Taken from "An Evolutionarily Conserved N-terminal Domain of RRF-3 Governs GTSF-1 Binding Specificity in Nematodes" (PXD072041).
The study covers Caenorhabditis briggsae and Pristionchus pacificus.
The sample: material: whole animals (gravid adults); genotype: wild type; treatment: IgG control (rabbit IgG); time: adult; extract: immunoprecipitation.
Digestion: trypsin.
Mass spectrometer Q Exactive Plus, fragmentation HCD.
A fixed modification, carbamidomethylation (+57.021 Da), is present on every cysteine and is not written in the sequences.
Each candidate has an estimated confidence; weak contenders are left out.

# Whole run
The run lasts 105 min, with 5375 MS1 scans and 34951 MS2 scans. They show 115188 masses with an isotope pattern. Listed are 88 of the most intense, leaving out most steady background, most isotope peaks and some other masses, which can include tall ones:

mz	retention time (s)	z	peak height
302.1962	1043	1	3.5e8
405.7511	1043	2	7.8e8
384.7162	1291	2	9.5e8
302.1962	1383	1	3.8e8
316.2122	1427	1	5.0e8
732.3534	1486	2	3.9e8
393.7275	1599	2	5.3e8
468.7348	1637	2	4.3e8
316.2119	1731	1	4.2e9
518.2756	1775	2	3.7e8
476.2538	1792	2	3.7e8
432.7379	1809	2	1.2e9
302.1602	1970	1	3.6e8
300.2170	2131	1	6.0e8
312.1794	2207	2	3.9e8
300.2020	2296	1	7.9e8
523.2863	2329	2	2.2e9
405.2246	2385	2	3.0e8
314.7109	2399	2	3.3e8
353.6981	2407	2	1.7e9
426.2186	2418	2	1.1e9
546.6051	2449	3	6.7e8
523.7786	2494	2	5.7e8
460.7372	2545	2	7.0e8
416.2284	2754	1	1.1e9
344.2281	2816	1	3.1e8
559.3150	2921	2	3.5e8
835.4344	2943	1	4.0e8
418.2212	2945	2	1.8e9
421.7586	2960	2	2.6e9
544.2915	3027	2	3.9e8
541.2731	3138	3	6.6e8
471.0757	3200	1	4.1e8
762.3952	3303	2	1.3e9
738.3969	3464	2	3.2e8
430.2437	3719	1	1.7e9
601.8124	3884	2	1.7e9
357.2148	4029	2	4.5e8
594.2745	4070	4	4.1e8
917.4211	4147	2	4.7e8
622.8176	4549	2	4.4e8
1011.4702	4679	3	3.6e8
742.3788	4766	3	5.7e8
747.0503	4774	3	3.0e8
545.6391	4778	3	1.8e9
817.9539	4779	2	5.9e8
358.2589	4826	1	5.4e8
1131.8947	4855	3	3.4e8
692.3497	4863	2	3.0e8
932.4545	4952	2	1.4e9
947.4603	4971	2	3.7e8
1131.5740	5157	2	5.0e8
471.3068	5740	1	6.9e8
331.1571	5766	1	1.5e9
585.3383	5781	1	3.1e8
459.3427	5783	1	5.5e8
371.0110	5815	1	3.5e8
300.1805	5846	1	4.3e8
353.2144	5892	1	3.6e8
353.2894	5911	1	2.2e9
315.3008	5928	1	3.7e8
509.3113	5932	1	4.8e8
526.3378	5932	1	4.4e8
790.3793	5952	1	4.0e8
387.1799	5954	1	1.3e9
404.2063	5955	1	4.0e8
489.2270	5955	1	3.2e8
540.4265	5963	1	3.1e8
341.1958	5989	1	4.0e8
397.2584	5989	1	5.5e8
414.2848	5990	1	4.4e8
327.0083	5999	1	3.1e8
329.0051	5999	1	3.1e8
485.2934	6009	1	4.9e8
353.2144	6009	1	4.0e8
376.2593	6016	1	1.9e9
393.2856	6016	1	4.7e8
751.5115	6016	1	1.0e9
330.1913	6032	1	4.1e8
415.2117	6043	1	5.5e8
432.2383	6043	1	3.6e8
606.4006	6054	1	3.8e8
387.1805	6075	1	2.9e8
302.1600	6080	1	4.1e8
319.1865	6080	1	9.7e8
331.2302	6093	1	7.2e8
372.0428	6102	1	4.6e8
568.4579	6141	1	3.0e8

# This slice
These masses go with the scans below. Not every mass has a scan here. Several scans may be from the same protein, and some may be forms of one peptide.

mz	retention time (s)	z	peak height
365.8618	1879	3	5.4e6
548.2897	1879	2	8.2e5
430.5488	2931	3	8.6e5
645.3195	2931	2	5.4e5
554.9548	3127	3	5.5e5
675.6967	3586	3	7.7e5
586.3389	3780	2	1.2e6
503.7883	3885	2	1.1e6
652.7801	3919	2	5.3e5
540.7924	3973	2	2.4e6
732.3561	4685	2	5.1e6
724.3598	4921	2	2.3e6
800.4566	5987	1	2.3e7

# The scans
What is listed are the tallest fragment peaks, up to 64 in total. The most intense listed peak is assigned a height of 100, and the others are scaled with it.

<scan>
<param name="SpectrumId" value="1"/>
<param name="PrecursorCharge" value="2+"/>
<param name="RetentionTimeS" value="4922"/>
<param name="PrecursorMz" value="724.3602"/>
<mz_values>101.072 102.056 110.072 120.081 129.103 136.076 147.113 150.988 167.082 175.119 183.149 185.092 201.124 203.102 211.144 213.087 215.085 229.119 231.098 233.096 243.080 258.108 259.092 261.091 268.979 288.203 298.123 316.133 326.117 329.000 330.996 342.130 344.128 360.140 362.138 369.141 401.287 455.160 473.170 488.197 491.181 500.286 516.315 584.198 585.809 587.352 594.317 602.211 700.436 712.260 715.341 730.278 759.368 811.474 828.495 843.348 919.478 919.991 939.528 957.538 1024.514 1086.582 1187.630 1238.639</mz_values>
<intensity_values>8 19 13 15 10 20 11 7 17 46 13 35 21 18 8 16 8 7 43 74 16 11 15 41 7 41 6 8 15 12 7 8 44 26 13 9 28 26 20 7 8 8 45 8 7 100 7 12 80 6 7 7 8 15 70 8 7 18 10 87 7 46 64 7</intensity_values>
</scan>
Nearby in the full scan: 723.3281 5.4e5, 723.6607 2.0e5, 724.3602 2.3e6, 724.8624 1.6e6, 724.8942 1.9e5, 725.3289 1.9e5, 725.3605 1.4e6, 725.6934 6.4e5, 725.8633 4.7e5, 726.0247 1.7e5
Ions assigned:
  101.072 imm. Q
  102.056 a1
  175.119 y1
  201.124 DI-CO internal
  203.102 TE-CO internal
  213.087 TE-H2O internal
  229.119 DI internal
  231.098 TE internal
  233.096 a2
  243.080 b2-H2O
  258.108 EQ internal
  259.092 EE internal
  261.091 b2
  288.203 y2
  342.130 TEE-H2O internal
  344.128 b3-H2O
  360.140 TEE internal
  362.138 b3
  401.287 y3
  473.170 b4-H2O
  488.197 TEEQ internal
  491.181 b4
  516.315 y4
  585.809 y10-NH3²⁺
  587.352 y5
  594.317 y10²⁺
  602.211 b5-H2O
  700.436 y6
  730.278 b6-H2O
  811.474 y7-NH3
  828.495 y7
  939.528 y8-H2O
  957.538 y8
  1086.582 y9
  1187.630 y10
Proposed peptide: EMTEEQLADIIR
How sure: 99%
Competing matches: none in contention
From: Sodium/potassium-transporting ATPase subunit alpha (WBGene00102400, A0A2A6CRG1, Pristionchus pacificus)

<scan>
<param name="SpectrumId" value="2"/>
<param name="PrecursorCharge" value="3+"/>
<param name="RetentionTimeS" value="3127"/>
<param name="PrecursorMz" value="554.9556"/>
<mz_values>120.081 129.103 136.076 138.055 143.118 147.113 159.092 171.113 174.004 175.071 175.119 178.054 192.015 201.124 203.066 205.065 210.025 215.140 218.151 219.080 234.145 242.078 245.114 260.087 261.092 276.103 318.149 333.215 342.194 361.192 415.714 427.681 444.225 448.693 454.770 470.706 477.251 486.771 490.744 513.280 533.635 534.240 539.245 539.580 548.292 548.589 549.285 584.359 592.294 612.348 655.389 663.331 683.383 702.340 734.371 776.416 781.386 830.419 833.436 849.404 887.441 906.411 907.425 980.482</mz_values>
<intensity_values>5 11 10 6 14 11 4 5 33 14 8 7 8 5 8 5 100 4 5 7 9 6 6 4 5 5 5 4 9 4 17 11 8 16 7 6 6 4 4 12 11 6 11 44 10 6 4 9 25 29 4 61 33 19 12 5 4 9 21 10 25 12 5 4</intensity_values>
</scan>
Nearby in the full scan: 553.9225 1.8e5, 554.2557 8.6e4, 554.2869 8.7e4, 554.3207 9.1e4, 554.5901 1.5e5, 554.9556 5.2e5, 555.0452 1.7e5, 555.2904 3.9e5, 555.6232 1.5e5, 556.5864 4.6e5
Ions assigned:
  129.103 y1-H2O
  147.113 y1
  234.145 y2
  242.078 GSD-H2O internal
  260.087 GSD internal
  276.103 AM[Oxidation]G internal
  318.149 VAM[Oxidation] internal
  333.215 y3
  342.194 b7²⁺
  415.714 b8²⁺
  444.225 b9²⁺
  490.744 y10²⁺
  513.280 b5
  549.285 parent-NH3³⁺
  592.294 y6
  612.348 b6
  655.389 a7
  663.331 y7
  683.383 b7
  776.416 y8
  830.419 b8
  833.436 y9
  887.441 b9
  980.482 y10
Proposed peptide: RADIGVAM[Oxidation]GIAGSDVSK
How sure: 99%
Competing matches: none in contention
From: Sodium/potassium-transporting ATPase subunit alpha (WBGene00102400, A0A2A6CRG1, Pristionchus pacificus)

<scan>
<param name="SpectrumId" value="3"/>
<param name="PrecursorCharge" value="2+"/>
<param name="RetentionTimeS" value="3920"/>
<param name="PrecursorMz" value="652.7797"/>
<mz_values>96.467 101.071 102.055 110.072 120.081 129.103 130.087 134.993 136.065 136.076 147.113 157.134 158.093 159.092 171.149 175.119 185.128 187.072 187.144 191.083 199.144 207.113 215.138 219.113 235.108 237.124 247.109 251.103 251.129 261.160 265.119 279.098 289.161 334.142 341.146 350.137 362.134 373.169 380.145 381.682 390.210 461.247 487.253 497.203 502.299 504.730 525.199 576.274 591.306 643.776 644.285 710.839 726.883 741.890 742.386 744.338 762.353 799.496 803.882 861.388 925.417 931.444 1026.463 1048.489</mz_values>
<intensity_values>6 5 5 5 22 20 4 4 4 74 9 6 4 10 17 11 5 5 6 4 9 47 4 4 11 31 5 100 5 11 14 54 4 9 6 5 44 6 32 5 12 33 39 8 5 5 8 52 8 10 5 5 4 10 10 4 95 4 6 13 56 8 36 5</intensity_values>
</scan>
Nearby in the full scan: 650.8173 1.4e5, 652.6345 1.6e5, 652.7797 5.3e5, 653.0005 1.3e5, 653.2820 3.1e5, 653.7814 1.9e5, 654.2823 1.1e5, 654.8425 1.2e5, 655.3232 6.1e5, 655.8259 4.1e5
Ions assigned:
  136.076 imm. Y
  158.093 y1-NH3
  159.092 imm. W
  175.119 y1
  187.072 DA internal
  237.124 YT-CO internal
  247.109 YT-H2O internal
  251.103 a2
  265.119 YT internal
  279.098 b2
  289.161 y2
  362.134 b3-H2O
  373.169 y6-NH3²⁺
  380.145 b3
  381.682 y6²⁺
  390.210 y3
  461.247 y4
  504.730 y8-H2O²⁺
  525.199 b4-H2O
  576.274 y5
  643.776 parent-H2O²⁺
  744.338 y6-H2O
  762.353 y6
  925.417 y7
  1026.463 y8
Proposed peptide: DYTYWDATNR
How sure: 99%
Competing matches: none in contention
From: Aspartate aminotransferase (WBGene00273223, A0A2A6C546, Pristionchus pacificus)

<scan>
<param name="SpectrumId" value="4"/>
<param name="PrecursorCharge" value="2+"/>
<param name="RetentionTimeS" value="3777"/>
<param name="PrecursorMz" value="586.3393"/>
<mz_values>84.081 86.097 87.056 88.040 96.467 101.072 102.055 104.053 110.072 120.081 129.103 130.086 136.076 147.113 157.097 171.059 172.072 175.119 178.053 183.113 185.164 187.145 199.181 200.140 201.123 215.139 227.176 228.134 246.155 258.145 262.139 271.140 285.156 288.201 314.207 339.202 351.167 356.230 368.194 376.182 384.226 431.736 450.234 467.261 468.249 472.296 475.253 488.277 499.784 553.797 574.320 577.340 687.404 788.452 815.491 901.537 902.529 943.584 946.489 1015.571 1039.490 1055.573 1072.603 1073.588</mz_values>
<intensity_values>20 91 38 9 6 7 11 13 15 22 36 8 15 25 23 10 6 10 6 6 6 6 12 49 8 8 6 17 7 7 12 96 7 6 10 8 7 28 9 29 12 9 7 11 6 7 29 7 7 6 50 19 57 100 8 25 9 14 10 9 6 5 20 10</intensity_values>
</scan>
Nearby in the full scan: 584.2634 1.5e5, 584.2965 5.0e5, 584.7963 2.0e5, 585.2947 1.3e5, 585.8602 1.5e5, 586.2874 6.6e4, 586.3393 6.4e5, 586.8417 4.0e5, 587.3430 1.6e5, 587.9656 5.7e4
Ions assigned:
  84.081 imm. K-NH3
  86.097 imm. L/I
  87.056 imm. N
  88.040 imm. D
  129.103 a2
  130.086 y1-NH3
  147.113 y1
  157.097 b2
  172.072 GN internal
  187.145 LT-CO internal
  200.140 NL-CO internal
  215.139 LT internal
  228.134 NL internal
  262.139 y2
  271.140 b3
  285.156 GNL internal
  314.207 TIV internal
  356.230 a4
  376.182 y3
  384.226 b4
  467.261 b5-H2O
  468.249 b5-NH3
  475.253 y4
  499.784 y9-NH3²⁺
  574.320 y5
  687.404 y6
  788.452 y7
  901.537 y8
  1015.571 y9
  1055.573 y10-NH3
  1072.603 y10
Proposed peptide: VGNLTIVVNDK
How sure: 99%
Competing matches: none in contention
From: Aspartate aminotransferase (WBGene00273223, A0A2A6C546, Pristionchus pacificus)

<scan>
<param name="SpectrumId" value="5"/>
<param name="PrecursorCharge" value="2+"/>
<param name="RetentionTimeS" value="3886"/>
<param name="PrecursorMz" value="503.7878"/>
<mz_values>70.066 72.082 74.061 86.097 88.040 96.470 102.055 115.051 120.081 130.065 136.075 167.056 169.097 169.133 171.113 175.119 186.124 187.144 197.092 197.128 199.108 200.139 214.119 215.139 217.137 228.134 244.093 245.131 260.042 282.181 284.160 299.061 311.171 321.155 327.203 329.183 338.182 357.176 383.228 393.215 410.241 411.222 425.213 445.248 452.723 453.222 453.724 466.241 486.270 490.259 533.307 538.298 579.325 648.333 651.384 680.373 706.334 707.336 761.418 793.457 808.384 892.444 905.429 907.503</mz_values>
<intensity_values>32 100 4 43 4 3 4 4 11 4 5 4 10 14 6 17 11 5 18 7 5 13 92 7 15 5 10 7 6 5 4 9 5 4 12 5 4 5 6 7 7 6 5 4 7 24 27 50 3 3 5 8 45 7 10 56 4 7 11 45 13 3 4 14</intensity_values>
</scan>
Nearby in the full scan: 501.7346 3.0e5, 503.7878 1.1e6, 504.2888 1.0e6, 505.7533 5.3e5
Ions assigned:
  72.082 imm. V
  74.061 imm. T
  86.097 imm. L/I
  136.075 imm. Y
  171.113 IG internal
  175.119 y1
  186.124 a2
  187.144 LT-CO internal
  197.092 b2-NH3
  197.128 LT-H2O internal
  200.139 NL-CO internal
  214.119 b2
  215.139 LT internal
  228.134 NL internal
  311.171 NLT-H2O internal
  321.155 y2-NH3
  327.203 b3
  329.183 NLT internal
  338.182 y2
  410.241 b4-H2O
  411.222 b4-NH3
  445.248 y8-H2O²⁺
  466.241 y4
  579.325 y5
  651.384 b7-H2O
  680.373 y6
  793.457 y7
  907.503 y8
Proposed peptide: VNLTIGAYR
How sure: 99%
Competing matches: none in contention
From: Aspartate aminotransferase (WBGene00273223, A0A2A6C546, Pristionchus pacificus)

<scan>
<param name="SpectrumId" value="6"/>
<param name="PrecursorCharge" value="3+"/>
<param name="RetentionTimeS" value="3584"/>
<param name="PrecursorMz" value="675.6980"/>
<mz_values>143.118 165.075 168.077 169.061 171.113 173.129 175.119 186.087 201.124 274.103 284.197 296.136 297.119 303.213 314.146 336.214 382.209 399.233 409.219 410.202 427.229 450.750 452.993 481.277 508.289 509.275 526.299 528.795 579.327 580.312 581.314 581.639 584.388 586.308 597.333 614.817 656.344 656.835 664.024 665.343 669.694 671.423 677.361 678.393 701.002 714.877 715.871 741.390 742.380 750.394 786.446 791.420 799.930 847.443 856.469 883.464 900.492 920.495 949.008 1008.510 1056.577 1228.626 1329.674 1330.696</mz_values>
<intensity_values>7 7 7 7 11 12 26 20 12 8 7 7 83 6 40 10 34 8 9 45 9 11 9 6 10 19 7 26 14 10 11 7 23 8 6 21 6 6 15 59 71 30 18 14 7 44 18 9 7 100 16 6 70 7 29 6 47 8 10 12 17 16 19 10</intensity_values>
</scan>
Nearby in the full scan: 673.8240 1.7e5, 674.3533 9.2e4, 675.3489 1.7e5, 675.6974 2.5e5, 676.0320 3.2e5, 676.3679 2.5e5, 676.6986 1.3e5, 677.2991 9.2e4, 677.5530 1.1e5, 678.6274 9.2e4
Ions assigned:
  143.118 VA-CO internal
  168.077 b2-H2O
  169.061 b2-NH3
  171.113 VA internal
  173.129 VT-CO internal
  175.119 y1
  186.087 b2
  201.124 VT internal
  274.103 TGD internal
  284.197 IVA internal
  296.136 b3-H2O
  297.119 b3-NH3
  303.213 y2
  314.146 b3
  336.214 y6²⁺
  399.233 a4
  409.219 b4-H2O
  410.202 b4-NH3
  427.229 b4
  450.750 y8²⁺
  508.289 b5-H2O
  509.275 b5-NH3
  526.299 b5
  528.795 y10²⁺
  579.327 b6-H2O
  580.312 b6-NH3
  584.388 y5
  586.308 y11²⁺
  597.333 b6
  614.817 y12²⁺
  656.835 y13-NH3²⁺
  665.343 y13²⁺
  669.694 parent-H2O³⁺
  671.423 y6
  678.393 b7-H2O
  714.877 y14²⁺
  741.390 y15-H2O²⁺
  750.394 y15²⁺
  786.446 y7
  791.420 y16-NH3²⁺
  799.930 y16²⁺
  856.469 y17²⁺
  883.464 y8-NH3
  900.492 y8
  920.495 y18²⁺
  949.008 y19²⁺
  1008.510 b11-H2O
  1056.577 y10
  1228.626 y12
  1329.674 y13
Proposed peptide: QGQIVAVTGDGVNDSPALKR
How sure: 99%
Competing matches: none in contention
From: Sodium/potassium-transporting ATPase subunit alpha (WBGene00102400, A0A2A6CRG1, Pristionchus pacificus)

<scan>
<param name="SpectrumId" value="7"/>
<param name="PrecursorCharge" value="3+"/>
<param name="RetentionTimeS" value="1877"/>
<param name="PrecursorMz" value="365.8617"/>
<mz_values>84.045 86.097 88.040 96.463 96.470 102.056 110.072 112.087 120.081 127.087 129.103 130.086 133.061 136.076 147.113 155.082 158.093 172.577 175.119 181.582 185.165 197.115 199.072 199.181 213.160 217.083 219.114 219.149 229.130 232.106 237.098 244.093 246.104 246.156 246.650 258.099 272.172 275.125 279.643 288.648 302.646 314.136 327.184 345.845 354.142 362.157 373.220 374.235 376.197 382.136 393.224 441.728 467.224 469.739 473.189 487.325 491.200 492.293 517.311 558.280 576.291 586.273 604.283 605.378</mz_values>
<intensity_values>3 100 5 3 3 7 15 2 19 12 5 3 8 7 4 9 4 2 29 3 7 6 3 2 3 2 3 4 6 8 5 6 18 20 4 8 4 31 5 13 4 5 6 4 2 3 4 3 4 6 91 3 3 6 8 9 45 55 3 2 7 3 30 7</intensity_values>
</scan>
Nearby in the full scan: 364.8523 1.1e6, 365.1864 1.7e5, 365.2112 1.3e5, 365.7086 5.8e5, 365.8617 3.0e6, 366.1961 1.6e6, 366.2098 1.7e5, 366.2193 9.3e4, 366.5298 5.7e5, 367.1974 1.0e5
Ions assigned:
  84.045 imm. E-H2O
  86.097 imm. L/I
  102.056 imm. E
  110.072 imm. H
  112.087 imm. R-NH3
  120.081 imm. F
  158.093 y1-NH3
  172.577 b3-H2O²⁺
  175.119 y1
  181.582 b3²⁺
  185.165 IV-CO internal
  197.115 y3²⁺
  199.072 SE-H2O internal
  213.160 IV internal
  217.083 SE internal
  219.114 FA internal
  229.130 y2-NH3
  237.098 b4-H2O²⁺
  246.104 b4²⁺
  246.156 y2
  246.650 y4²⁺
  275.125 b2
  302.646 b5²⁺
  354.142 HSE internal
  362.157 b3
  376.197 y3-NH3
  393.224 y3
  467.224 HSEI internal
  473.189 b4-H2O
  491.200 b4
  492.293 y4
  576.291 a5
  586.273 b5-H2O
  604.283 b5
  605.378 y5
Proposed peptide: HHSEIVFAR
How sure: 99%
Competing matches: none in contention
From: Sodium/potassium-transporting ATPase subunit alpha (WBGene00102400, A0A2A6CRG1, Pristionchus pacificus)

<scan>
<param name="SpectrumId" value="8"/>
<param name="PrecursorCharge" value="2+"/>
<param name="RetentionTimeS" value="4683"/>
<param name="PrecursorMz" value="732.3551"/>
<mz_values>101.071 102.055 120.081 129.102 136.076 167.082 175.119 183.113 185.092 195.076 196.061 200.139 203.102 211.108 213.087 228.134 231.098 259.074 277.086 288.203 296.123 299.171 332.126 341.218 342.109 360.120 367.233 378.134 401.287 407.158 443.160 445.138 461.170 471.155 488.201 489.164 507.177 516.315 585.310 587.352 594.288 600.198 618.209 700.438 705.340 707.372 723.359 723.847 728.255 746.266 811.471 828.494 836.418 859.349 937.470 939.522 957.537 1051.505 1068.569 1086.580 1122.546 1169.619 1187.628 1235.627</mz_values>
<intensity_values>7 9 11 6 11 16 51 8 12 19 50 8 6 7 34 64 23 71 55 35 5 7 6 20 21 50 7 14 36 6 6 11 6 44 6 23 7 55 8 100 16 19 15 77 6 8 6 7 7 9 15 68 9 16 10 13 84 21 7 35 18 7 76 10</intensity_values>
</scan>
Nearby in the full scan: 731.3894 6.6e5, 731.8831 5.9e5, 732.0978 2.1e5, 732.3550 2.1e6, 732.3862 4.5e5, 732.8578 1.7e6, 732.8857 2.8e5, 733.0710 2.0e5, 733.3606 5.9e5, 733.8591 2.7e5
Relative to scan 1, this peptide measures about 15.99 Da heavier. Shared peaks include scan 1's y3, y4, y5, y6, y7, y8, y9 and y10. Shifted by that mass: that scan's b2 to 277.086, b3 to 378.134, b4 to 507.177.
Ions assigned:
  101.071 imm. Q
  102.055 a1
  175.119 y1
  203.102 TE-CO internal
  213.087 b2-CH4SO
  231.098 TE internal
  259.074 b2-H2O
  277.086 b2
  288.203 y2
  360.120 b3-H2O
  378.134 b3
  401.287 y3
  488.201 TEEQ internal
  489.164 b4-H2O
  507.177 b4
  516.315 y4
  585.310 y10-H2O²⁺
  587.352 y5
  618.209 b5-H2O
  700.438 y6
  723.847 parent-NH3²⁺
  746.266 b6-H2O
  811.471 y7-NH3
  828.494 y7
  859.349 b7-H2O
  939.522 y8-H2O
  957.537 y8
  1068.569 y9-H2O
  1086.580 y9
  1169.619 y10-H2O
  1187.628 y10
Proposed peptide: EM[Oxidation]TEEQLADIIR
How sure: 99%
Competing matches: none in contention
From: Sodium/potassium-transporting ATPase subunit alpha (WBGene00102400, A0A2A6CRG1, Pristionchus pacificus)

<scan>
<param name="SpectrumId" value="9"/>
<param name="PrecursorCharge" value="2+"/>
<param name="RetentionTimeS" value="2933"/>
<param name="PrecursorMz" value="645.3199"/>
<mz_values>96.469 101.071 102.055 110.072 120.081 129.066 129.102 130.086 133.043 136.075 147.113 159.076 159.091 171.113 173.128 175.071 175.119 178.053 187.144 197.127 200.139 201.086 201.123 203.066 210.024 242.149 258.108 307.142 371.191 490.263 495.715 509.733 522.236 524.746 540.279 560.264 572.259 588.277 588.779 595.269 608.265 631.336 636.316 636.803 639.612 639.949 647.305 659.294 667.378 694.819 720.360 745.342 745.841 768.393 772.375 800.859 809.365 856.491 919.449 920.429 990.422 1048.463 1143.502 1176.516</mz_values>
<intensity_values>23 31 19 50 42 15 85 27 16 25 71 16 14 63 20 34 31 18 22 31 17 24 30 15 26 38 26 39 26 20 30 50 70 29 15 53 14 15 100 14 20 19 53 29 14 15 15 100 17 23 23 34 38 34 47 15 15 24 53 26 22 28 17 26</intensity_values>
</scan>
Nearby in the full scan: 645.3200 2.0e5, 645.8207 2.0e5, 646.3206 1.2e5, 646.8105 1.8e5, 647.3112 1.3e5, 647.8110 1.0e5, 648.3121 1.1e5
Ions assigned:
  101.071 imm. Q
  102.055 imm. E
  110.072 imm. H
  120.081 imm. F
  129.066 GA internal
  129.102 y1-H2O
  130.086 y1-NH3
  133.043 imm. C(cam)
  147.113 y1
  171.113 b2
  201.086 AE internal
  242.149 b3
  258.108 GAE internal
  307.142 y2
  371.191 b4
  522.236 y4
  524.746 y8²⁺
  560.264 y9²⁺
  572.259 b10²⁺
  588.779 y10²⁺
  631.336 b6
  636.316 parent-H2O²⁺
  636.803 parent-NH3²⁺
  659.294 y5
  768.393 b7
  772.375 y6
  919.449 y7
Proposed peptide: LGAEFLHSQCK
How sure: 99%
Competing matches: none in contention
From: Aspartate aminotransferase (WBGene00273223, A0A2A6C546, Pristionchus pacificus)

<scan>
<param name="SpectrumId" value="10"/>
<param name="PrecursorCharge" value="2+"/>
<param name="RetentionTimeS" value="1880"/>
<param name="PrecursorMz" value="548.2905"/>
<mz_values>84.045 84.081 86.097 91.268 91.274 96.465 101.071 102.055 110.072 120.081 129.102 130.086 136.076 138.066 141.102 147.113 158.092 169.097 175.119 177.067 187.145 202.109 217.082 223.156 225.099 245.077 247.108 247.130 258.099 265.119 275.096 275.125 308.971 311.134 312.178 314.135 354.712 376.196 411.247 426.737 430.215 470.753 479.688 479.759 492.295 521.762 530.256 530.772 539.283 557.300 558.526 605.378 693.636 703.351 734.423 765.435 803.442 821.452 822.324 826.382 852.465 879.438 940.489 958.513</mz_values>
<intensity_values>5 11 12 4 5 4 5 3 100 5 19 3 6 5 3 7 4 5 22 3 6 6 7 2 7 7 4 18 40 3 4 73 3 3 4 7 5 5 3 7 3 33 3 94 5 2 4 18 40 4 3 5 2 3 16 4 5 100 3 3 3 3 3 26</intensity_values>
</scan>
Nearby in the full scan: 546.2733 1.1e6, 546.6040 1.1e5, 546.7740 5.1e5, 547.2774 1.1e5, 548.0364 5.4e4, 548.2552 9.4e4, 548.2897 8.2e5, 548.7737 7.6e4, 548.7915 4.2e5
The same neutral mass as scan 7, at another charge and at about the same time. Shared peaks include that scan's b2, y1, y4 and y5.
Ions assigned:
  84.045 imm. E-H2O
  86.097 imm. L/I
  102.055 imm. E
  110.072 imm. H
  120.081 imm. F
  158.092 y1-NH3
  175.119 y1
  217.082 SE internal
  225.099 HS internal
  247.130 a2
  275.125 b2
  376.196 y3-NH3
  470.753 y8-H2O²⁺
  479.759 y8²⁺
  492.295 y4
  539.283 parent-H2O²⁺
  605.378 y5
  703.351 b6
  734.423 y6
  803.442 y7-H2O
  821.452 y7
  958.513 y8
Proposed peptide: HHSEIVFAR
How sure: 99%
Competing matches: none in contention
From: Sodium/potassium-transporting ATPase subunit alpha (WBGene00102400, A0A2A6CRG1, Pristionchus pacificus)

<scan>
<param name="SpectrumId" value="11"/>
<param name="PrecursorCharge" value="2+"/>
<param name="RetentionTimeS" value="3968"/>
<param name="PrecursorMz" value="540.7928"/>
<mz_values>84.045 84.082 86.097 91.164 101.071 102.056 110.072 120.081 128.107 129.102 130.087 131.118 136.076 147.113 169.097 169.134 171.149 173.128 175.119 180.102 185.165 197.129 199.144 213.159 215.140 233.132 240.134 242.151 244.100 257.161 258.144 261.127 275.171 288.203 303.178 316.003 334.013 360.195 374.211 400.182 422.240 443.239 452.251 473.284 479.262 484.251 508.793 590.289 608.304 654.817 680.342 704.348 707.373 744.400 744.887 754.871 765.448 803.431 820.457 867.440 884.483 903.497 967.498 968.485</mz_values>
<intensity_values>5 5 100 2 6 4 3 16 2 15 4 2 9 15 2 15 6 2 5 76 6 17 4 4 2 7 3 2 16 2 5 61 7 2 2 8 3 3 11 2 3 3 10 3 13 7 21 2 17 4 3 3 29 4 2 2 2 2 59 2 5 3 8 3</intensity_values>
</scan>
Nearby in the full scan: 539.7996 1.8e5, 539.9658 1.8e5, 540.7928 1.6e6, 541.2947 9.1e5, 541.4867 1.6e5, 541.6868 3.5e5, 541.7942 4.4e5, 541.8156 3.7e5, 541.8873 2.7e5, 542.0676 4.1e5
Ions assigned:
  84.045 imm. E-H2O
  84.082 imm. K-NH3
  86.097 imm. L/I
  101.071 imm. Q
  102.056 imm. E
  120.081 imm. F
  129.102 y1-H2O
  130.087 y1-NH3
  147.113 y1
  185.165 IV-CO internal
  197.129 b2-CH4SO
  213.159 IV internal
  233.132 a2
  240.134 y4²⁺
  257.161 y2-H2O
  258.144 y2-NH3
  261.127 b2
  275.171 y2
  360.195 M[Oxidation]IV internal
  374.211 b3
  422.240 y3
  452.251 y8-CH4SO²⁺
  473.284 b4
  479.262 y4
  484.251 y8²⁺
  508.793 parent-CH4SO²⁺
  590.289 y5-H2O
  608.304 y5
  707.373 y6
  803.431 y7-NH3
  820.457 y7
  903.497 y8-CH4SO
  967.498 y8
Proposed peptide: LM[Oxidation]IVEGFQK
How sure: 99%
Competing matches: none in contention
From: Sodium/potassium-transporting ATPase subunit alpha (WBGene00102400, A0A2A6CRG1, Pristionchus pacificus)

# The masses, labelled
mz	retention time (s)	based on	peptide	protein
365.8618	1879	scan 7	HHSEIVFAR	Sodium/potassium-transporting ATPase subunit alpha (A0A2A6CRG1)
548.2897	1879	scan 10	HHSEIVFAR	Sodium/potassium-transporting ATPase subunit alpha (A0A2A6CRG1)
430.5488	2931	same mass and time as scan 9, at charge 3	LGAEFLHSQCK	Aspartate aminotransferase (A0A2A6C546)
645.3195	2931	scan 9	LGAEFLHSQCK	Aspartate aminotransferase (A0A2A6C546)
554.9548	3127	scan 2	RADIGVAM[Oxidation]GIAGSDVSK	Sodium/potassium-transporting ATPase subunit alpha (A0A2A6CRG1)
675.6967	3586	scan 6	QGQIVAVTGDGVNDSPALKR	Sodium/potassium-transporting ATPase subunit alpha (A0A2A6CRG1)
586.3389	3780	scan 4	VGNLTIVVNDK	Aspartate aminotransferase (A0A2A6C546)
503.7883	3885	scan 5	VNLTIGAYR	Aspartate aminotransferase (A0A2A6C546)
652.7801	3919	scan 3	DYTYWDATNR	Aspartate aminotransferase (A0A2A6C546)
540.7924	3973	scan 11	LM[Oxidation]IVEGFQK	Sodium/potassium-transporting ATPase subunit alpha (A0A2A6CRG1)
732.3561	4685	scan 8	EM[Oxidation]TEEQLADIIR	Sodium/potassium-transporting ATPase subunit alpha (A0A2A6CRG1)
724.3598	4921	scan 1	EMTEEQLADIIR	Sodium/potassium-transporting ATPase subunit alpha (A0A2A6CRG1)
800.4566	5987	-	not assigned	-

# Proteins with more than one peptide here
- Scans 1, 2, 6, 7, 8, 10 and 11: 5 peptides of Sodium/potassium-transporting ATPase subunit alpha (WBGene00102400, A0A2A6CRG1, Pristionchus pacificus). These scans cover residues 664-684 and 691-735 of its 1015 residues.
- Scans 3, 4, 5 and 9: 4 peptides of Aspartate aminotransferase (WBGene00273223, A0A2A6C546, Pristionchus pacificus). These scans cover residues 31-39, 112-122, 150-159 and 260-270 of its 406 residues.